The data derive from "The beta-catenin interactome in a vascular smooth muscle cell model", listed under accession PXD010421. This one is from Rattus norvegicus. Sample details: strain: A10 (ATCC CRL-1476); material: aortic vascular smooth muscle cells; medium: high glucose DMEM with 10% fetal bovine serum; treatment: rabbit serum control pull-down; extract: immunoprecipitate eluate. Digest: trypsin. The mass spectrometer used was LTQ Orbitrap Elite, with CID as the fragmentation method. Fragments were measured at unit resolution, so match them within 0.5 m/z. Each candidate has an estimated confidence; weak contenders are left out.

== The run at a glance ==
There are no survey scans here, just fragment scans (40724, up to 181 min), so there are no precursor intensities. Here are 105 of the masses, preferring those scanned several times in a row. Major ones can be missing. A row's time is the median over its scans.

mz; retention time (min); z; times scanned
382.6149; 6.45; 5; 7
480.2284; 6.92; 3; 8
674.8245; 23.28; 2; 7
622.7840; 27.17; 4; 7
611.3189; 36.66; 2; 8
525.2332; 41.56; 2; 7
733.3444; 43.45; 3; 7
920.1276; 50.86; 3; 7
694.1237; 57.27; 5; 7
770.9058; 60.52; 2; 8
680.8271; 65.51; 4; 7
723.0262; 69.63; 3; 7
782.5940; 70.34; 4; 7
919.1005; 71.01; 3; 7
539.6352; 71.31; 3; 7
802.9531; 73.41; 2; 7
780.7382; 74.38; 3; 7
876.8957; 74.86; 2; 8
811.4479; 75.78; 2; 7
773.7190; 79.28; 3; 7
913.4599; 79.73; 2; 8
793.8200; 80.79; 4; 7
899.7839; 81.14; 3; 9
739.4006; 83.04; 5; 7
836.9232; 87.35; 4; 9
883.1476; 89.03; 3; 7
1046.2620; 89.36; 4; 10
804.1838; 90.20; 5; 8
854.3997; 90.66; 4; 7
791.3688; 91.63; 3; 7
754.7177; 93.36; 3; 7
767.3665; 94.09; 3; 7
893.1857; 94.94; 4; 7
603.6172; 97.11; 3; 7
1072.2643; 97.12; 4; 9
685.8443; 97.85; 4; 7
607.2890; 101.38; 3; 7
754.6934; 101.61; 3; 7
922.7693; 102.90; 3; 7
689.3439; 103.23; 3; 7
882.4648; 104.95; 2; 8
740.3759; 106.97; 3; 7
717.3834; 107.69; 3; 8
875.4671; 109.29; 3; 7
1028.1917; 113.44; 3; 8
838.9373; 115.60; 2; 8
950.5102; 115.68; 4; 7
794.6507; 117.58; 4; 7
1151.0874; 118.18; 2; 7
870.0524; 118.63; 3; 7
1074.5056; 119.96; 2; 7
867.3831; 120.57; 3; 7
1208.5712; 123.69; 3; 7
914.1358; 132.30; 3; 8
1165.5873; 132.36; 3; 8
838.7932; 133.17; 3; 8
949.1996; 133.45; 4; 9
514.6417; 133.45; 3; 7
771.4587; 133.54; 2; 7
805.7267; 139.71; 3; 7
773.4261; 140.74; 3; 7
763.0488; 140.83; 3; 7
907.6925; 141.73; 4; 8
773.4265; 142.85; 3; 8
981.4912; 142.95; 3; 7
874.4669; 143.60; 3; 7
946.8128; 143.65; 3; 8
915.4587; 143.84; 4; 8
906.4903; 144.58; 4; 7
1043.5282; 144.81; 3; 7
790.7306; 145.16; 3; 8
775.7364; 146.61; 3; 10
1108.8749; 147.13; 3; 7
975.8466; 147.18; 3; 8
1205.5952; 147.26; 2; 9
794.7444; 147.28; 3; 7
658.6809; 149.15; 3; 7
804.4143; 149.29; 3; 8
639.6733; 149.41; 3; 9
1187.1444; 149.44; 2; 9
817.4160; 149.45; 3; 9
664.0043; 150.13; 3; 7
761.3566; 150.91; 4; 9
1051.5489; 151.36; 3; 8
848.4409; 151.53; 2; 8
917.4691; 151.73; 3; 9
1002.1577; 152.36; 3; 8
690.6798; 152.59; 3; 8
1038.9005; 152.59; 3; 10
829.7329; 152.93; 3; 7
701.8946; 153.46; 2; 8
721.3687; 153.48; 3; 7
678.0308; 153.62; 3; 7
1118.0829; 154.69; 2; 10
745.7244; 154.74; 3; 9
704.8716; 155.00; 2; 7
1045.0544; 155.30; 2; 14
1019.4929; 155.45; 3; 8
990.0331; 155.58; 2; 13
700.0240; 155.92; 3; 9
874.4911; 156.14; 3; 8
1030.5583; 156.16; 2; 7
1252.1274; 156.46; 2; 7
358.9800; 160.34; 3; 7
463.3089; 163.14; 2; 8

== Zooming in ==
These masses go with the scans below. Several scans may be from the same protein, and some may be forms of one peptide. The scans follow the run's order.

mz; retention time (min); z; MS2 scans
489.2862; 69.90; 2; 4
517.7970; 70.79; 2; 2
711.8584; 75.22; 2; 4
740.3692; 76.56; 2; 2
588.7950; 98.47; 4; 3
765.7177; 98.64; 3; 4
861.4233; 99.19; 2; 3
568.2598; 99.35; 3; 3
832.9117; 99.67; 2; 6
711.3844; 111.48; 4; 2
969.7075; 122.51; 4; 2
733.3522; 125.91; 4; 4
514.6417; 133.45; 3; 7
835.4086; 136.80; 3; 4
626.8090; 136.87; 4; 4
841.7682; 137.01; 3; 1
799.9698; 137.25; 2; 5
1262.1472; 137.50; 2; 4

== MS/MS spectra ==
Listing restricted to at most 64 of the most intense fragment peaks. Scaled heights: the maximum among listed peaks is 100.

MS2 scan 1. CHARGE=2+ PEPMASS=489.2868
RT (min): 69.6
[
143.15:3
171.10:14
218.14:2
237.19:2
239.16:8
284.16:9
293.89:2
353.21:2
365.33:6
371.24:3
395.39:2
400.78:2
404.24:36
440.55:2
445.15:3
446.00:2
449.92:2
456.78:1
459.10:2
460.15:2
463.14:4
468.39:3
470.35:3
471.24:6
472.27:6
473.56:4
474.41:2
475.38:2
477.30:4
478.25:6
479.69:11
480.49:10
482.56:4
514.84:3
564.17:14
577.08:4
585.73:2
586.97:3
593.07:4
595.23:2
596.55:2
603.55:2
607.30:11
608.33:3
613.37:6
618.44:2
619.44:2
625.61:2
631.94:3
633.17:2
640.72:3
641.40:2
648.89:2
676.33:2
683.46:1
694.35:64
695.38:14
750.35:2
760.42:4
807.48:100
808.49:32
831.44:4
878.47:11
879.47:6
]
Potential peptides:
1. VAISELFAK - 0.99
Assignments: 807.48 -> y7; 694.35 -> y6; 404.24 -> y7(2+); 808.49 -> y7 iso1; 171.10 -> b2; 695.38 -> y6 iso1; 878.47 -> y8; 607.30 -> y5; 284.16 -> b3; 613.37 -> b6; 365.33 -> y3; 478.25 -> y4; 879.47 -> y8 iso1; 760.42 -> b7; 831.44 -> b8; 371.24 -> b4; 608.33 -> y5 iso1; 143.15 -> a2; 218.14 -> y2

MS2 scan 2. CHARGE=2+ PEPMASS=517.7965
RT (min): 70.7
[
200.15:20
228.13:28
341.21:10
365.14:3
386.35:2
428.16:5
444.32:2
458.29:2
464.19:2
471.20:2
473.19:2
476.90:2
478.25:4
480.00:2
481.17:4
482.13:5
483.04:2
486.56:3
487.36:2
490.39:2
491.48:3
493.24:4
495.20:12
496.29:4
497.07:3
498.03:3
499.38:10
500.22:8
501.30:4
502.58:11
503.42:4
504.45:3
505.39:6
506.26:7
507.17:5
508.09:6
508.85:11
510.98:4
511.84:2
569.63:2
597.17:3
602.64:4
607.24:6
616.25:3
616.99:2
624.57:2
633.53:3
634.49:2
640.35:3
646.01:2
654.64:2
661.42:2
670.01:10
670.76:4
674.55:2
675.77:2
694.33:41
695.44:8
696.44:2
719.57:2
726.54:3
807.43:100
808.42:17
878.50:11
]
Against scan 1, the neutral mass is about 57.02 Da heavier. Shared peaks include scan 1's y3, y4, y5, y6, y7 and y8. Shifted by that mass: scan 1's b2 to 228.13, b3 to 341.21, b4 to 428.16.
Potential peptides:
1. [Carbamidomethyl]-VAISELFAK - 0.85
Assignments: 807.43 -> y7; 694.33 -> y6; 228.13 -> b2; 200.15 -> a2 or y2-H2O; 808.42 -> y7 iso1; 878.50 -> y8; 508.85 -> parent-H2O(2+); 341.21 -> b3; 695.44 -> y6 iso1; 607.24 -> y5; 428.16 -> b4; 478.25 -> y4; 365.14 -> y3

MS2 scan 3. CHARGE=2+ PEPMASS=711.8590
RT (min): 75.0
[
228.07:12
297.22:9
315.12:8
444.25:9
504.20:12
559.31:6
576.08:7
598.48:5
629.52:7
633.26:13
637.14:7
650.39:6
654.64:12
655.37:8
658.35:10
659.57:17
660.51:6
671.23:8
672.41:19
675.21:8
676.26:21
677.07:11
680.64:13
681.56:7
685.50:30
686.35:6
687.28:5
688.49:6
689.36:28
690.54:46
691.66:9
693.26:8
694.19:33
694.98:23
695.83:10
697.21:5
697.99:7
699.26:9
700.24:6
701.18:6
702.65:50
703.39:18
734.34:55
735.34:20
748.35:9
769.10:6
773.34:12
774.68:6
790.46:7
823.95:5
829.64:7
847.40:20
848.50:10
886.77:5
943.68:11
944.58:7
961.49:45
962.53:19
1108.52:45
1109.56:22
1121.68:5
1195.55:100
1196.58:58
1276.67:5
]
Potential peptides:
1. NLSFNITEDELK - 0.99
Assignments: 1195.55 -> y10; 1196.58 -> y10 iso1; 734.34 -> y6; 702.65 -> parent-H2O(2+); 1108.52 -> y9; 961.49 -> y8; 689.36 -> b6; 1109.56 -> y9 iso1; 735.34 -> y6 iso1; 847.40 -> y7; 672.41 -> b6-NH3; 962.53 -> y8 iso1; 633.26 -> y5; 228.07 -> b2; 504.20 -> y4; 773.34 -> b7-NH3; 848.50 -> y7 iso1; 444.25 -> b4-H2O; 297.22 -> b3-H2O; 315.12 -> b3; 671.23 -> b6-H2O; 790.46 -> b7; 559.31 -> b5-NH3; 598.48 -> y10(2+); 1276.67 -> b11

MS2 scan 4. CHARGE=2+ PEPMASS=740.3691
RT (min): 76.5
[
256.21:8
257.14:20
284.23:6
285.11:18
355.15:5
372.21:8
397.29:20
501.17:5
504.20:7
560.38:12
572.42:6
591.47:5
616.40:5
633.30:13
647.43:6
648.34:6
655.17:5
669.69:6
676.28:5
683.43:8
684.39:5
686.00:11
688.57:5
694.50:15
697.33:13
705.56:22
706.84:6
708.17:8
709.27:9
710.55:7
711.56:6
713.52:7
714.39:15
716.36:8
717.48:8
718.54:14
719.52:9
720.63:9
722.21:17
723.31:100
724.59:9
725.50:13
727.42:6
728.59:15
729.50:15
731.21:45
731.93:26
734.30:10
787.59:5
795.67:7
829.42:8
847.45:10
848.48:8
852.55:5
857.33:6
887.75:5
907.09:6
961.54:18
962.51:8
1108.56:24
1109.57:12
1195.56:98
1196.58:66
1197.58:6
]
Compared with scan 3, this peptide measures about 57.02 Da heavier. Shared peaks include that scan's y4, y6, y8, y9 and y10. Shifted by that mass: scan 3's b2 to 285.11.
Potential peptides:
1. [Carbamidomethyl]-NLSFNITEDELK - 0.65
Assignments: 1195.56 -> y10; 1196.58 -> y10 iso1; 731.21 -> parent-H2O(2+); 1108.56 -> y9; 257.14 -> a2; 961.54 -> y8; 285.11 -> b2; 633.30 -> b5 or y5; 1109.57 -> y9 iso1; 847.45 -> y7 or b7; 734.30 -> y6; 962.51 -> y8 iso1; 716.36 -> y6-H2O; 504.20 -> y4; 501.17 -> b4-H2O; 355.15 -> b3-NH3

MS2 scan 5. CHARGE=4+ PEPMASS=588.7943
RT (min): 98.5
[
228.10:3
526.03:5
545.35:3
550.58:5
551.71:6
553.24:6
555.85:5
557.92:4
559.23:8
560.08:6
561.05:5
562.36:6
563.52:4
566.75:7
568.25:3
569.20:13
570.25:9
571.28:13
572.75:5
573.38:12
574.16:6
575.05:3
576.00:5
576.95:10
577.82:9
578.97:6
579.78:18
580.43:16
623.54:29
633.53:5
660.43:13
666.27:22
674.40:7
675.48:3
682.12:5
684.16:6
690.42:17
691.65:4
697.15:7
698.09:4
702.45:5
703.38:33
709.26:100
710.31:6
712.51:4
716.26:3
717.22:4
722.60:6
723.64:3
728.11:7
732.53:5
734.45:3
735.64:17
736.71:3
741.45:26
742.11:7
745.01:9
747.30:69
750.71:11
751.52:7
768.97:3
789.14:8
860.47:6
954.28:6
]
Potential peptides:
1. [Carbamidomethyl]-LNEQYEHASIHLWDLLEGK - 0.25
2. LNEQYEH[Carbamidomethyl]ASIHLWDLLEGK - 0.25
3. LNEQYE[Carbamidomethyl]HASIHLWDLLEGK - 0.10
4. LNE[Carbamidomethyl]QYEHASIHLWDLLEGK - 0.10
Assignments (top candidate): 747.30 -> b12(2+); 690.42 -> b11(2+); 559.23 -> y5; 674.40 -> y6; 860.47 -> y7; 555.85 -> y9(2+); 675.48 -> y6 iso1

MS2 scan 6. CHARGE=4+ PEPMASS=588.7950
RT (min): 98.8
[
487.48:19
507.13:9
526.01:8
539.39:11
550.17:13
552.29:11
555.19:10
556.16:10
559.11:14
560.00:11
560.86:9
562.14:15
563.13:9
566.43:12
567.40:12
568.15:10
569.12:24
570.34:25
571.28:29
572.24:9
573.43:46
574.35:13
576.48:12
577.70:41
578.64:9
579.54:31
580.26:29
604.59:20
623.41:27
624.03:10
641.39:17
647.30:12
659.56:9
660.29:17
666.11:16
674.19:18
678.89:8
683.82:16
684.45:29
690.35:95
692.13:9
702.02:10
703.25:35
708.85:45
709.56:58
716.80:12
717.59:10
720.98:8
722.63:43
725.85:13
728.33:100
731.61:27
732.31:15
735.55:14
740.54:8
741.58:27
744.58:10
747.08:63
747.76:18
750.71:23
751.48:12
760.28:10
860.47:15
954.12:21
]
Potential peptides:
1. LNEQYEHASIH[Carbamidomethyl]LWDLLEGK - 0.20
2. LNEQYEH[Carbamidomethyl]ASIHLWDLLEGK - 0.10
3. [Carbamidomethyl]-LNEQYEHASIHLWDLLEGK - 0.05
Assignments (top candidate): 690.35 -> b11(2+); 747.08 -> b12(2+); 684.45 -> y11(2+); 954.12 -> b15(2+); 674.19 -> y6 or b16(3+); 860.47 -> y7

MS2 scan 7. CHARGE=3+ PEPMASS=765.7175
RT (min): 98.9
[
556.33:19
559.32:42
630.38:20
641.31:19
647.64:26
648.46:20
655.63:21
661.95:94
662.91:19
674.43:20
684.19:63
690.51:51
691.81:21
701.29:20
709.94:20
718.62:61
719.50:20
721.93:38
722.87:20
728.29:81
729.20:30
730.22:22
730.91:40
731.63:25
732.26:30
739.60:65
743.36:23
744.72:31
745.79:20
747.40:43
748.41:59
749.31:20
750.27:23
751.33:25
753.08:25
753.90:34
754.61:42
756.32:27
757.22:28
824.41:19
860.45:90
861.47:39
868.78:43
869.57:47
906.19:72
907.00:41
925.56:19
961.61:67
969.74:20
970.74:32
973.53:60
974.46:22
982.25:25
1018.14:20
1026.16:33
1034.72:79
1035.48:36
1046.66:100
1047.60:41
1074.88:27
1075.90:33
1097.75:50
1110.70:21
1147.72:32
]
Potential peptides:
1. LNEQYEHASIHLWDLLEGK - 0.99
Assignments: 1046.66 -> b17(2+); 661.95 -> b11(2+); 860.45 -> y7; 728.29 -> y18(3+); 1034.72 -> y17(2+); 906.19 -> y15(2+); 718.62 -> b12(2+); 973.53 -> y8; 868.78 -> b14(2+); 559.32 -> y5; 861.47 -> y7 iso1; 1074.88 -> b18(2+); 982.25 -> b16(2+); 974.46 -> y8 iso1; 1110.70 -> y9; 691.81 -> y12(2+); 630.38 -> b5-H2O; 674.43 -> y6; 824.41 -> y14(2+); 925.56 -> b15(2+)

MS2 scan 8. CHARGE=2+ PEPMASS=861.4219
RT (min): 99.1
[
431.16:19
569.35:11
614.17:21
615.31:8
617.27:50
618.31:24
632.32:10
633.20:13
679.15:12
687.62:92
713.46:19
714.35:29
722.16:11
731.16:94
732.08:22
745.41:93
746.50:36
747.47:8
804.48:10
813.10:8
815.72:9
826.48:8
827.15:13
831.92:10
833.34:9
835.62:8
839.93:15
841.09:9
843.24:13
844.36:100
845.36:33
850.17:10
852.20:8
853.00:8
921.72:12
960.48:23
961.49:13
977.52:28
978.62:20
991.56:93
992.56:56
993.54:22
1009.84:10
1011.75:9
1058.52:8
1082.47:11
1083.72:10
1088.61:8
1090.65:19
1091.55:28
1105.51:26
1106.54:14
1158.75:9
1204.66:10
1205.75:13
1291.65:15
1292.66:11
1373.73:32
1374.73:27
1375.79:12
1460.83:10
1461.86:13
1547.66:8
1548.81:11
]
Potential peptides:
1. [Carbamidomethyl]-GFSPADVFVQWQQR - 0.50
Assignments: 844.36 -> y6; 731.16 -> y12(2+); 745.41 -> y5; 991.56 -> y7; 687.62 -> y11(2+); 992.56 -> y7 iso1; 617.27 -> y4; 746.50 -> y5 iso1; 845.36 -> y6 iso1; 1373.73 -> y11; 977.52 -> b9; 1374.73 -> y11 iso1; 1105.51 -> b10; 618.31 -> y4 iso1; 614.17 -> b6-H2O; 978.62 -> b9 iso1; 431.16 -> y3; 1090.65 -> y8; 1291.65 -> b11; 1106.54 -> b10 iso1; 1205.75 -> y9; 1292.66 -> b11 iso1; 632.32 -> b6; 1460.83 -> y12; 804.48 -> y13(2+); 1547.66 -> b13; 826.48 -> y6-H2O; 1088.61 -> b10-NH3; 615.31 -> b6-H2O iso1

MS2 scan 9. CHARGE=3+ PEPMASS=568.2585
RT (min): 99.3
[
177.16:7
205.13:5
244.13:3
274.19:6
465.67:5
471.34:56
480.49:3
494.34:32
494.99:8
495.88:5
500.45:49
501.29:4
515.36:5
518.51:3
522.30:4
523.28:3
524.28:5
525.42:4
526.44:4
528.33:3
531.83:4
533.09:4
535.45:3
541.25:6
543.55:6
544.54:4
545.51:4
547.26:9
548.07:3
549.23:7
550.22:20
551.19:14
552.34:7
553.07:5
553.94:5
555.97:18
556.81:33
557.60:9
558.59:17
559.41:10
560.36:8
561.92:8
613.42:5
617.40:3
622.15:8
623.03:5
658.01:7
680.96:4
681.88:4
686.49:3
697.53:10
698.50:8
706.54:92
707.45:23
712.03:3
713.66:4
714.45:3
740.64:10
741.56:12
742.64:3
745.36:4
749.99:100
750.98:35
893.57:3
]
Potential peptides:
1. GFSPADVFVQWQQR plus a calcium ion in place of two protons (+37.947 Da), site not determined - 0.90
Assignments: 749.99 -> y12(2+); 706.54 -> y11(2+); 697.53 -> y11-H2O(2+); 622.15 -> y9(2+); 177.16 -> a2; 658.01 -> y10(2+); 205.13 -> b2; 745.36 -> y5; 617.40 -> y4

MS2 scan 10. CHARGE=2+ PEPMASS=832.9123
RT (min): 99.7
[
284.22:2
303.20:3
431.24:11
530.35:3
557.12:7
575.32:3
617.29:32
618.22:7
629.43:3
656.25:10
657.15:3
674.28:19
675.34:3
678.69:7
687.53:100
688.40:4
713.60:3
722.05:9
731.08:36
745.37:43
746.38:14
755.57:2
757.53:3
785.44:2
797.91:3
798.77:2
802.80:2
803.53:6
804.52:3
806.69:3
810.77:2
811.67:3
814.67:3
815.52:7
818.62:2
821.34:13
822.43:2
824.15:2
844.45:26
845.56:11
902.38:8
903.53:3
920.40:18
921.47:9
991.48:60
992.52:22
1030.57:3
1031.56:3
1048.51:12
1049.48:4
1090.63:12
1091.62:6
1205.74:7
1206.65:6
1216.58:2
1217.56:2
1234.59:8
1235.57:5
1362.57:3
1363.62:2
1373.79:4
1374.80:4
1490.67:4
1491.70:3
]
Relative to scan 9, the neutral mass is about 37.94 Da lighter. Recurring here: scan 9's y4 and y5. Shifted by that mass, divided by the ion's charge: that scan's y11(2+) to 687.53, y12(2+) to 731.08.
Potential peptides:
1. GFSPADVFVQWQQR - 0.99
Assignments: 687.53 -> y11(2+); 991.48 -> y7; 745.37 -> y5; 731.08 -> y12(2+); 617.29 -> y4; 844.45 -> y6; 992.52 -> y7 iso1; 674.28 -> b7; 920.40 -> b9; 746.38 -> y5 iso1; 821.34 -> b8; 1048.51 -> b10; 1090.63 -> y8; 431.24 -> y3; 845.56 -> y6 iso1; 656.25 -> b7-H2O; 921.47 -> b9 iso1; 722.05 -> y12-H2O(2+); 902.38 -> b9-H2O; 1234.59 -> b11; 618.22 -> y4 iso1; 1205.74 -> y9; 1091.62 -> y8 iso1; 1235.57 -> b11 iso1; 1373.79 -> y11; 1374.80 -> y11 iso1; 1490.67 -> b13; 1049.48 -> b10 iso1; 675.34 -> b7 iso1; 1491.70 -> b13 iso1; 1030.57 -> b10-H2O; 1362.57 -> b12; 903.53 -> b9-H2O iso1; 303.20 -> y2; 657.15 -> b7-H2O iso1; 575.32 -> b6; 1363.62 -> b12 iso1; 822.43 -> b8 iso1; 1216.58 -> b11-H2O

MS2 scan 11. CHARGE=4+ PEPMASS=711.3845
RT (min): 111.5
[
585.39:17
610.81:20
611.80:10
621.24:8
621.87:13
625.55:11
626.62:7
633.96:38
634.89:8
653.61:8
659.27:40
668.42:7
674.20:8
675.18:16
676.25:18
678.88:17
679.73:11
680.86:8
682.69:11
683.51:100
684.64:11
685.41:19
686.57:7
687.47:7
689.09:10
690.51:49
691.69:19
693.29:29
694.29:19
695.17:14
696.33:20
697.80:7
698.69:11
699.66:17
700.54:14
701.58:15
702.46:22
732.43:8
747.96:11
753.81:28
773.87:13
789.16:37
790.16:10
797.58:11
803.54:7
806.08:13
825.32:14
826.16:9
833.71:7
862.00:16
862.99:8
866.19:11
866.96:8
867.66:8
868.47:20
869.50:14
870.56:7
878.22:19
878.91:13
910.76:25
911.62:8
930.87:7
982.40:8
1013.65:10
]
Potential peptides:
1. IPGSAVLIFDVHVIDFHNPADPVEIK - 0.99
Assignments: 659.27 -> b18(3+); 633.96 -> y11(2+); 789.16 -> b15(2+); 868.47 -> y8; 585.39 -> y5; 675.18 -> b13(2+); 869.50 -> y8 iso1; 866.19 -> y15(2+); 797.58 -> y14(2+); 747.96 -> y13(2+); 1013.65 -> b10; 982.40 -> y9

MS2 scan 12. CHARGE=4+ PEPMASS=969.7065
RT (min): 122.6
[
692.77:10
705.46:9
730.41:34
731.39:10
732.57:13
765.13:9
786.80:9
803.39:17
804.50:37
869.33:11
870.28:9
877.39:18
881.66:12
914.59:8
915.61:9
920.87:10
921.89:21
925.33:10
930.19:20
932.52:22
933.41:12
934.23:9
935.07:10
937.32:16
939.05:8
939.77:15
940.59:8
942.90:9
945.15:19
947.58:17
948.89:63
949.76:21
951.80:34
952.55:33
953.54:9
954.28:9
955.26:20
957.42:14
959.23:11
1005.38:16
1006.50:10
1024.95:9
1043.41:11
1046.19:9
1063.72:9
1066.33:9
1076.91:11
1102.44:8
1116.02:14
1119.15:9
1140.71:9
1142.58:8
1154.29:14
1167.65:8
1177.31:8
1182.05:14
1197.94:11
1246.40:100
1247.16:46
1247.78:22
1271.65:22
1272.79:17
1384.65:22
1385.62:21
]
Potential peptides:
1. VTEDENDEPIEIPSEDDGTVLLSTVTAQFPGAC[Carbamidomethyl]GLR at M+1 - 0.50
2. VTEDENDEPIEIPSEDDGTVLLSTVTAQ[Deamidated]FPGAC[Carbamidomethyl]GLR - 0.20
Assignments (top candidate): 1246.40 -> y24(2+); 730.41 -> y7; 1271.65 -> b11; 932.52 -> b8; 1384.65 -> b12; 1385.62 -> b12 iso1; 877.39 -> y8; 1272.79 -> b11 iso1; 803.39 -> b7; 1005.38 -> y9; 1154.29 -> y22(2+); 933.41 -> b8 iso1; 1043.41 -> b19(2+); 1197.94 -> y23(2+); 731.39 -> y7 iso1; 1006.50 -> y9 iso1; 1142.58 -> b10

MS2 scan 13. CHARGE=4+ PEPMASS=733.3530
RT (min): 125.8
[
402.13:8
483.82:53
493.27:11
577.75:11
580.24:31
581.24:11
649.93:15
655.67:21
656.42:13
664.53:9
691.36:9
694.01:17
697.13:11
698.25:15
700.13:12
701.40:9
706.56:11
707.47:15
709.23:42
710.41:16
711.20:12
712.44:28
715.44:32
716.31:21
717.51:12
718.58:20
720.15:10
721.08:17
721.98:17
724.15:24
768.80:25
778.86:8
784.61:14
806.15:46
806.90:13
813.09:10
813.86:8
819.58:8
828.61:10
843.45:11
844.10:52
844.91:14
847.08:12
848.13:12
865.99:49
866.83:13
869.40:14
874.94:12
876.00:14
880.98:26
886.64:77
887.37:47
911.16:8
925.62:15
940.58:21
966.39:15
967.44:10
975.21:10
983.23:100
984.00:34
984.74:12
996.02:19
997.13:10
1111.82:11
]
Potential peptides:
1. C[Carbamidomethyl]LQILAAGLFLPGSVGITDPC[Carbamidomethyl]ESGNFR + a potassium ion in place of a proton (+37.956 Da) (site open) - 0.40
Assignments: 983.23 -> b19(2+); 483.82 -> y8(2+); 865.99 -> y16(2+); 709.23 -> y6; 580.24 -> y5; 940.58 -> b9; 996.02 -> y18(2+); 710.41 -> y6 iso1; 966.39 -> y8; 869.40 -> y7; 1111.82 -> b21(2+); 493.27 -> y4; 581.24 -> y5 iso1; 967.44 -> y8 iso1; 402.13 -> b3

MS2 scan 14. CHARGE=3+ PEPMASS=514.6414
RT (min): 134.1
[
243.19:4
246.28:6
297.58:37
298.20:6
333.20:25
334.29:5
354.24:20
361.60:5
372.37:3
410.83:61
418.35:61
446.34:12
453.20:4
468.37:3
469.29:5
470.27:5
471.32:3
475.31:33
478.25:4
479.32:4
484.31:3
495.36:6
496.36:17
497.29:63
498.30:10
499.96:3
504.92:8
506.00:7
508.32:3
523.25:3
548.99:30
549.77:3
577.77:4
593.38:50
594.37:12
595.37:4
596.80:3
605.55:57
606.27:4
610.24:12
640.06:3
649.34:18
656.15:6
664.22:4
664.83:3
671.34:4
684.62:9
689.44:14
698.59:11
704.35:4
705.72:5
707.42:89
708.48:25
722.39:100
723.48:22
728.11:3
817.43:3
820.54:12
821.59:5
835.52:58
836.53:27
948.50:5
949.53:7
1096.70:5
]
Potential peptides:
1. HLVFPLLEFLSVK - 0.99
Assignments: 722.39 -> y6; 707.42 -> b6; 497.29 -> b4; 410.83 -> b7(2+); 418.35 -> y7(2+); 835.52 -> y7; 605.55 -> b10(2+); 593.38 -> y5; 297.58 -> b5(2+) or y5(2+); 548.99 -> b9(2+); 836.53 -> y7 iso1; 708.48 -> b6 iso1; 333.20 -> y3; 723.48 -> y6 iso1; 354.24 -> b6(2+); 649.34 -> b11(2+); 689.44 -> b6-H2O or b12-H2O(2+); 820.54 -> b7; 446.34 -> y4; 698.59 -> b12(2+); 498.30 -> b4 iso1; 949.53 -> b8; 246.28 -> y2; 821.59 -> b7 iso1; 1096.70 -> b9; 948.50 -> y8; 469.29 -> a4; 523.25 -> y9(2+)

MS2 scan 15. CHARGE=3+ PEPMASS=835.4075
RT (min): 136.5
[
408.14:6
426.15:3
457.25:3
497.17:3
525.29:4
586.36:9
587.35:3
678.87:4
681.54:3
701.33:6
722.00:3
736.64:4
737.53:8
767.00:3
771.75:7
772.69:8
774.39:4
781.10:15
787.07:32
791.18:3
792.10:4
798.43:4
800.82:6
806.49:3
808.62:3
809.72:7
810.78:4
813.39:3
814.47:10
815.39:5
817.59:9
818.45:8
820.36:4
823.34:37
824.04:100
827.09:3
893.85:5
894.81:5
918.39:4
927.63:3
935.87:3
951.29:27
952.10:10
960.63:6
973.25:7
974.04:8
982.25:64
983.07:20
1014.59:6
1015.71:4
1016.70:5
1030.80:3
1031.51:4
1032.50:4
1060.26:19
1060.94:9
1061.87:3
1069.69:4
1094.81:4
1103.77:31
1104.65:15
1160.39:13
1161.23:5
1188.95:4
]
Potential peptides:
1. QGLSGVPILSEEELSLLDEFYK and a calcium ion in place of two protons (+37.947 Da), position not fixed by the fragments - 0.90
Assignments: 982.25 -> y16(2+); 1103.77 -> y19(2+); 951.29 -> b18-H2O(2+); 1060.26 -> y18(2+); 1160.39 -> y20(2+); 814.47 -> y6; 586.36 -> y4; 701.33 -> y5; 1014.59 -> y8; 815.39 -> y6 iso1; 820.36 -> y13(2+); 1015.71 -> y8 iso1; 1031.51 -> y17(2+); 525.29 -> b6-NH3; 587.35 -> y4 iso1; 457.25 -> y3; 927.63 -> y7

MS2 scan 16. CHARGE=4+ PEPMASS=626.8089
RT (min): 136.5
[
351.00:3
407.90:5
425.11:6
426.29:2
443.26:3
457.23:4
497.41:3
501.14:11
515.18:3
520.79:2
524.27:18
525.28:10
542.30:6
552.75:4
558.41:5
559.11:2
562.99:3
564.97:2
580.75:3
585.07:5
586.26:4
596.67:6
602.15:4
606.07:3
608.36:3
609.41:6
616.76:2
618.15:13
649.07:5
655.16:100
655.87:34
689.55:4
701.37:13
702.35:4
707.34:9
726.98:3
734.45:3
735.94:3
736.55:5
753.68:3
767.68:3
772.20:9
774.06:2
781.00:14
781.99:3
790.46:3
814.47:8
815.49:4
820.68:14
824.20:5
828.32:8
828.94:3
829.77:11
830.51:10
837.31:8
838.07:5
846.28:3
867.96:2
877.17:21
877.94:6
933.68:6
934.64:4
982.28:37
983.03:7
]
Potential peptides:
1. QGLSGVPILSEEELSLLDEFYK and a calcium ion in place of two protons (+37.947 Da), position not fixed by the fragments - 0.40
Assignments: 982.28 -> y16(2+); 877.17 -> y14(2+); 524.27 -> b6-H2O; 820.68 -> y13(2+); 701.37 -> y5; 814.47 -> y6; 542.30 -> b6; 702.35 -> y5 iso1; 457.23 -> y3; 815.49 -> y6 iso1; 443.26 -> b5

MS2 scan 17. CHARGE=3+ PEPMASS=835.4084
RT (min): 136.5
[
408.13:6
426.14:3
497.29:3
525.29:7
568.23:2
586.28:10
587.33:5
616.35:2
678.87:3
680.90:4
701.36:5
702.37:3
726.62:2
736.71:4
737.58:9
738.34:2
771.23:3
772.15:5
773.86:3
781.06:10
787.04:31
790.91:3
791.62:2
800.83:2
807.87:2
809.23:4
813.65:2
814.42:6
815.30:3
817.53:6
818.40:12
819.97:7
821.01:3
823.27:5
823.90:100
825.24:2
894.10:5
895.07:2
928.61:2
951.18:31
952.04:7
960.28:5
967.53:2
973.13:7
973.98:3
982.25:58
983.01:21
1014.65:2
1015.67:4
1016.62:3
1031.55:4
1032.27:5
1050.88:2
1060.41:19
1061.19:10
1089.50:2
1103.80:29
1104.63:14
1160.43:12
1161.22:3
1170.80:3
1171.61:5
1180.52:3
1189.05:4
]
The same precursor as scan 15 and at about the same time. A modification may sit on another residue here, which would move the fragments between the two sites. The peaks in common include scan 15's y4, y5, y6, y16(2+), y17(2+), y18(2+), y19(2+) and y20(2+).
Potential peptides:
1. QGLSGVPILSEEELSLLDEFYK plus a calcium ion in place of two protons (+37.947 Da), site not determined - 0.90
Assignments: 982.25 -> y16(2+); 951.18 -> b18-H2O(2+); 1103.80 -> y19(2+); 1060.41 -> y18(2+); 1160.43 -> y20(2+); 586.28 -> y4; 525.29 -> b6-NH3; 814.42 -> y6; 701.36 -> y5; 587.33 -> y4 iso1; 1031.55 -> y17(2+); 702.37 -> y5 iso1; 815.30 -> y6 iso1

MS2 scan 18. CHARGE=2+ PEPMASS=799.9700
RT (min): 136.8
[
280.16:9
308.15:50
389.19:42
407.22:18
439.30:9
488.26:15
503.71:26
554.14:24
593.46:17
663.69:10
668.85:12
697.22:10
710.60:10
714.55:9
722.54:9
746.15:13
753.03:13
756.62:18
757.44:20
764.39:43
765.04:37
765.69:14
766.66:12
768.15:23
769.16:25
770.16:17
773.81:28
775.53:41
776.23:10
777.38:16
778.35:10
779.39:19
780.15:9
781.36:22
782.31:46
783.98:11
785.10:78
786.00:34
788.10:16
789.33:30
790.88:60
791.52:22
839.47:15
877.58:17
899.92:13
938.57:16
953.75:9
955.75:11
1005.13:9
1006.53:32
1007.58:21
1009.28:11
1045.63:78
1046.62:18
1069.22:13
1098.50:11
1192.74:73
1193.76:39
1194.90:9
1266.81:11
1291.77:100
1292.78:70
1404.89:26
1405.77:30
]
Compared with scan 14, the neutral mass is about 57.02 Da heavier. The peaks in common include that scan's y5 and y6. Shifted by that mass, divided by the ion's charge: that scan's b6 to 764.39, b7 to 877.58, b7(2+) to 439.30, b8 to 1006.53.
Potential peptides:
1. H[Carbamidomethyl]LVFPLLEFLSVK - 0.70
2. [Carbamidomethyl]-HLVFPLLEFLSVK - 0.20
Assignments (top candidate): 1291.77 -> y11; 1045.63 -> y9; 1192.74 -> y10; 1292.78 -> y11 iso1; 790.88 -> parent-H2O(2+); 308.15 -> b2; 764.39 -> b6; 389.19 -> b3-H2O; 1193.76 -> y10 iso1; 1006.53 -> b8; 1404.89 -> y12; 1007.58 -> b8 iso1; 1046.62 -> y9 iso1; 407.22 -> b3; 593.46 -> y5; 877.58 -> b7; 1266.81 -> b10; 280.16 -> a2; 439.30 -> b7(2+); 722.54 -> y6

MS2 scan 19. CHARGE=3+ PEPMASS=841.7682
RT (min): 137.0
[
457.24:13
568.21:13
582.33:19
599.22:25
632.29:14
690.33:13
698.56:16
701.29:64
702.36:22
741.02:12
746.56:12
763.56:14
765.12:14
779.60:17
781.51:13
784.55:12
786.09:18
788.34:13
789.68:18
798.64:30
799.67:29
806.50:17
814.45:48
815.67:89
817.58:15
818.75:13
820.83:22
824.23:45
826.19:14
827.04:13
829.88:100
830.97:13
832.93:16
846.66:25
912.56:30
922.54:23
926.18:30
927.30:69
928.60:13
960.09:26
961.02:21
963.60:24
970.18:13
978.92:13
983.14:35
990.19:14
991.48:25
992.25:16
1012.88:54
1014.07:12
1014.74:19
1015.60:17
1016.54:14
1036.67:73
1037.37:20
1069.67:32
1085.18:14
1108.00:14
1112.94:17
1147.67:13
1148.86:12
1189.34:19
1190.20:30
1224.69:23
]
Potential peptides:
1. [Carbamidomethyl]-QGLSGVPILSEEELSLLDEFYK - 0.30
Assignments: 927.30 -> y7; 701.29 -> y5; 1012.88 -> y17(2+); 814.45 -> y6; 798.64 -> b15(2+); 599.22 -> b6; 991.48 -> b10-H2O; 922.54 -> b9; 702.36 -> y5 iso1; 1189.34 -> b21(2+); 568.21 -> y4-H2O; 457.24 -> y3; 746.56 -> b14-H2O(2+)

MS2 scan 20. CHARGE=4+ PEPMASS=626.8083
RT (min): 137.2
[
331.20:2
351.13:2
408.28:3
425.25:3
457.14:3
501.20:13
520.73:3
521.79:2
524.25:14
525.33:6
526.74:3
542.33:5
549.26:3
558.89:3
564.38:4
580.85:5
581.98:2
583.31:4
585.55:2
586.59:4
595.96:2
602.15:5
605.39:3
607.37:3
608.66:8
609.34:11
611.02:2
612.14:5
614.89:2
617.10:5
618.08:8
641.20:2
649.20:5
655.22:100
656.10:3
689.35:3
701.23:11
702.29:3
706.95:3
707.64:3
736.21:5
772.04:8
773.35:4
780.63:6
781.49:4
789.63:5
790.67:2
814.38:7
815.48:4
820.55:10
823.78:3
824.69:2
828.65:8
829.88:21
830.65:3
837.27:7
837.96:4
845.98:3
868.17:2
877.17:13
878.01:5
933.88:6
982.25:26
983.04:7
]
Potential peptides:
1. QGLSGVPILSEEELSLLDEFYK with a calcium ion in place of two protons (+37.947 Da) (unlocalised) - 0.40
Assignments: 982.25 -> y16(2+); 524.25 -> b6-H2O; 877.17 -> y14(2+); 701.23 -> y5; 820.55 -> y13(2+); 814.38 -> y6; 542.33 -> b6; 815.48 -> y6 iso1; 702.29 -> y5 iso1

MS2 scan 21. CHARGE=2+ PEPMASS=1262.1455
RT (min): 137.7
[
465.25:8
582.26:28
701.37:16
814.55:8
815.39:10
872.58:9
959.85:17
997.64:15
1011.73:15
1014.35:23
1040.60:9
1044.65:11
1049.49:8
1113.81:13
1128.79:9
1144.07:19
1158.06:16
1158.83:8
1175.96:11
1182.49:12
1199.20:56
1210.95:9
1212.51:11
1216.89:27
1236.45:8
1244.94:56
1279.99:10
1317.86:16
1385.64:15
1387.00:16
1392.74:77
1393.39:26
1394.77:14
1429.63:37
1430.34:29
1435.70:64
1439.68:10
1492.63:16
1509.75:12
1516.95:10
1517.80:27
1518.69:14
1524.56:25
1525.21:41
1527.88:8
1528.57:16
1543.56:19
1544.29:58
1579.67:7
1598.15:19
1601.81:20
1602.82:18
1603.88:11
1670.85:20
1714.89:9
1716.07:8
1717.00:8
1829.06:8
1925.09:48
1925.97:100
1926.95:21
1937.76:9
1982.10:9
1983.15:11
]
Potential peptides: no confident match

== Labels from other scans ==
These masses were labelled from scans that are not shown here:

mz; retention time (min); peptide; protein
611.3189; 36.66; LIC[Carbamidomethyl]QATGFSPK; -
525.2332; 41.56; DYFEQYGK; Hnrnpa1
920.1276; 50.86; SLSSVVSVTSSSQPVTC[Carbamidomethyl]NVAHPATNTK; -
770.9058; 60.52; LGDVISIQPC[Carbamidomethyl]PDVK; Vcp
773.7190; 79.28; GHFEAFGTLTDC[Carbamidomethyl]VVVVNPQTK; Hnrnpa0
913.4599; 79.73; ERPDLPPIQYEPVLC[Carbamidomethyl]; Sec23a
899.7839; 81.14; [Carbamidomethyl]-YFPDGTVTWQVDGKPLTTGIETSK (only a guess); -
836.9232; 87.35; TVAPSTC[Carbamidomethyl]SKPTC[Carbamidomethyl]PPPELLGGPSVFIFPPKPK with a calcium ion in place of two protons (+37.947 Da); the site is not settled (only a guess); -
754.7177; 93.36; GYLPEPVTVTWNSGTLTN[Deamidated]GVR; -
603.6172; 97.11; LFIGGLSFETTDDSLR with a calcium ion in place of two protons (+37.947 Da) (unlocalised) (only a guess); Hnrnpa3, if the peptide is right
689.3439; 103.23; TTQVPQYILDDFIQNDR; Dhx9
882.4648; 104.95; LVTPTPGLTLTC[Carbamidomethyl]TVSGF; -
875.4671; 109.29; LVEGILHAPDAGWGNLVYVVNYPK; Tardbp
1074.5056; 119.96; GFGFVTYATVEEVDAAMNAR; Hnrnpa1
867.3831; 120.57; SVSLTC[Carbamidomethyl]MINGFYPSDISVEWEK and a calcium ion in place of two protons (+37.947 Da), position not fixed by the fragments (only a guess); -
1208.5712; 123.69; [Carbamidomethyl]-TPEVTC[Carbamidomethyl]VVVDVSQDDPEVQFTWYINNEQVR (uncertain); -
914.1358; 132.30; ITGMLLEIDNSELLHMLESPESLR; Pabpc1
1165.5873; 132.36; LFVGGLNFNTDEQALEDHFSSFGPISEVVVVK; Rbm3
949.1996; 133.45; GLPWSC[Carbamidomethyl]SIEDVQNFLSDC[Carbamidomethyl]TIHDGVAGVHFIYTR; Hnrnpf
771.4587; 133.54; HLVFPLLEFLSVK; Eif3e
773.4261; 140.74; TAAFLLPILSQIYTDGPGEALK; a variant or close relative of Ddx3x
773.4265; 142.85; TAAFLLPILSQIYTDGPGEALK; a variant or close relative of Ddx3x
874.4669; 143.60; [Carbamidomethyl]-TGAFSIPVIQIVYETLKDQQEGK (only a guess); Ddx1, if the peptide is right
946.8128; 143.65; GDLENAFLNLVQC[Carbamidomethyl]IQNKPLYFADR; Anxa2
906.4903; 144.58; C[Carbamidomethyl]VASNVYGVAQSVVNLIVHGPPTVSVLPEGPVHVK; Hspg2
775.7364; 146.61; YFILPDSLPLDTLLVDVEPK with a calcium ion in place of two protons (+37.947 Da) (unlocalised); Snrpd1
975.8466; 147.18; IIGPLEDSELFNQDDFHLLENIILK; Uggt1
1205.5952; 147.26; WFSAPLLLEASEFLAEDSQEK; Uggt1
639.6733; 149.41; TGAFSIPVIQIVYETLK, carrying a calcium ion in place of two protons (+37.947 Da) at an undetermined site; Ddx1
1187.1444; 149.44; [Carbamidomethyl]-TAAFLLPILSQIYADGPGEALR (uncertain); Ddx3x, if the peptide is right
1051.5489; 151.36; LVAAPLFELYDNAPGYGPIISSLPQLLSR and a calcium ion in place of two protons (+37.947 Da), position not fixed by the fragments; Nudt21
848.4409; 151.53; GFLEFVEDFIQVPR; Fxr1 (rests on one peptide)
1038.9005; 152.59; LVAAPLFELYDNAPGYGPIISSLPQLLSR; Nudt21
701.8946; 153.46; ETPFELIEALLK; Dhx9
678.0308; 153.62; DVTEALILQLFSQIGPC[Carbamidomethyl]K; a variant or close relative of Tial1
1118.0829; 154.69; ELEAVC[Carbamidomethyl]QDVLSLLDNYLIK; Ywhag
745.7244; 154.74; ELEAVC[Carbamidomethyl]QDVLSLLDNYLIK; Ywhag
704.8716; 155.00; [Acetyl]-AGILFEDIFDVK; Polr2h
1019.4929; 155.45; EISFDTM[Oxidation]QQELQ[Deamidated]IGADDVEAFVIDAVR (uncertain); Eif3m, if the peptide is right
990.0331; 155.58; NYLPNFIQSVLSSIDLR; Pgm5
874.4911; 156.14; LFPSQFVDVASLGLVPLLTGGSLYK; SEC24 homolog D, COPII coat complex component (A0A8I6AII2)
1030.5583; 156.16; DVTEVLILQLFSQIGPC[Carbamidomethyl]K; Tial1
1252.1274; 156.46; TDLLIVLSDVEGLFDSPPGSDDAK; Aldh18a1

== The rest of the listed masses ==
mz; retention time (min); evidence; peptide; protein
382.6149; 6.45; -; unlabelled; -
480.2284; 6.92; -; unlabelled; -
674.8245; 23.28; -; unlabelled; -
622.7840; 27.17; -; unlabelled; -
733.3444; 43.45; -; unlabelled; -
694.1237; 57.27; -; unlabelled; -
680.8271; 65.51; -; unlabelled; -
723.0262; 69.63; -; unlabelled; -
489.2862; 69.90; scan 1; VAISELFAK; Ncl
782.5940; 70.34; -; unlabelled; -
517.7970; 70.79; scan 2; [Carbamidomethyl]-VAISELFAK; Ncl
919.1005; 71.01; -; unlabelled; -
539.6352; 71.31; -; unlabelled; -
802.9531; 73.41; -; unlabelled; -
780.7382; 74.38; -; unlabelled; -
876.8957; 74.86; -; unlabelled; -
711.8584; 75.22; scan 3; NLSFNITEDELK; Ncl
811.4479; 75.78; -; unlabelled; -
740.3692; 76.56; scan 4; [Carbamidomethyl]-NLSFNITEDELK (uncertain); Ncl, if the peptide is right
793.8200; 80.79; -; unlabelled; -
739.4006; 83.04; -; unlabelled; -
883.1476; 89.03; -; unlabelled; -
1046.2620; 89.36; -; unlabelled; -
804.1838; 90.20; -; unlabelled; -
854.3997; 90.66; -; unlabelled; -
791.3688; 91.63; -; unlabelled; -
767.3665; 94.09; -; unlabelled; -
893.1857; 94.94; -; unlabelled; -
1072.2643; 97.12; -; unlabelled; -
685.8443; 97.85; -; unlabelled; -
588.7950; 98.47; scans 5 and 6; [Carbamidomethyl]-LNEQYEHASIHLWDLLEGK (only a guess); Caprin1, if the peptide is right
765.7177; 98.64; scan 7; LNEQYEHASIHLWDLLEGK; Caprin1
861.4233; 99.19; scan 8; [Carbamidomethyl]-GFSPADVFVQWQQR (uncertain); -
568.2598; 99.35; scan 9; GFSPADVFVQWQQR + a calcium ion in place of two protons (+37.947 Da) (site open); -
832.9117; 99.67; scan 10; GFSPADVFVQWQQR; -
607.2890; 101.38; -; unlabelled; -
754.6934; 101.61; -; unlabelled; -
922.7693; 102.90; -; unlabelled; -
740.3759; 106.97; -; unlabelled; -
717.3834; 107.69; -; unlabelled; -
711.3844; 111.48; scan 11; IPGSAVLIFDVHVIDFHNPADPVEIK; Fkbp10
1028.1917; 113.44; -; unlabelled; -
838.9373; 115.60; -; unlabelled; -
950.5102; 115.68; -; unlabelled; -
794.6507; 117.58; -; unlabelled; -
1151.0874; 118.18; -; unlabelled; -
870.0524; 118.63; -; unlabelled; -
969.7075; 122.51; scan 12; VTEDENDEPIEIPSEDDGTVLLSTVTAQFPGAC[Carbamidomethyl]GLR at M+1 (uncertain); Tardbp, if the peptide is right
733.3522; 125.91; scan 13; C[Carbamidomethyl]LQILAAGLFLPGSVGITDPC[Carbamidomethyl]ESGNFR with a potassium ion in place of a proton (+37.956 Da); the site is not settled (only a guess); Ilf2, if the peptide is right
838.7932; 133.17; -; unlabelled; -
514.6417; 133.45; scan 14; HLVFPLLEFLSVK; Eif3e
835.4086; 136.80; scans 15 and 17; QGLSGVPILSEEELSLLDEFYK and a calcium ion in place of two protons (+37.947 Da), position not fixed by the fragments; Caprin1
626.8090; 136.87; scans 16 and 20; QGLSGVPILSEEELSLLDEFYK and a calcium ion in place of two protons (+37.947 Da), position not fixed by the fragments (only a guess); Caprin1, if the peptide is right
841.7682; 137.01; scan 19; [Carbamidomethyl]-QGLSGVPILSEEELSLLDEFYK (only a guess); Caprin1, if the peptide is right
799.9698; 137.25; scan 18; H[Carbamidomethyl]LVFPLLEFLSVK (site uncertain); Eif3e
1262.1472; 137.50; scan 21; unlabelled; -
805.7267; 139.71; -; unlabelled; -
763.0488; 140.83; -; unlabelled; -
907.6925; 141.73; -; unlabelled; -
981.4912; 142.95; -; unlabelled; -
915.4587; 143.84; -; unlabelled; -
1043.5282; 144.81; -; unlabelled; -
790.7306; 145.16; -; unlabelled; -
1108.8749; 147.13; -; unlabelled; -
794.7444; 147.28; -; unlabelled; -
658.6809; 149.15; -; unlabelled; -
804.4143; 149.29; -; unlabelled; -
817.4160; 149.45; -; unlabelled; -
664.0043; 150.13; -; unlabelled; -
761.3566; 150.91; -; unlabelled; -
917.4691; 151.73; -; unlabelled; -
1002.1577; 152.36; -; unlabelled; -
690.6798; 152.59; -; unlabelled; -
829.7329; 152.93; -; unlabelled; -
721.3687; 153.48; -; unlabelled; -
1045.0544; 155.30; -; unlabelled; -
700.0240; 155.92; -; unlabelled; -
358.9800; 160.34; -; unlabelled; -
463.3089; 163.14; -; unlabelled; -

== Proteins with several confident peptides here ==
- Scans 1, 2 and 3: 2 peptides of Nucleolin (Ncl, P13383). These scans cover residues 329-337 and 403-414 of its 713 residues. Scan 4 may belong here too.
- Scans 7, 15 and 17: 2 peptides of Caprin-1 (Caprin1, Q5M9G3). These scans cover residues 168-189 and 201-219 of its 707 residues. Scans 5, 6, 16, 19 and 20 may belong here too.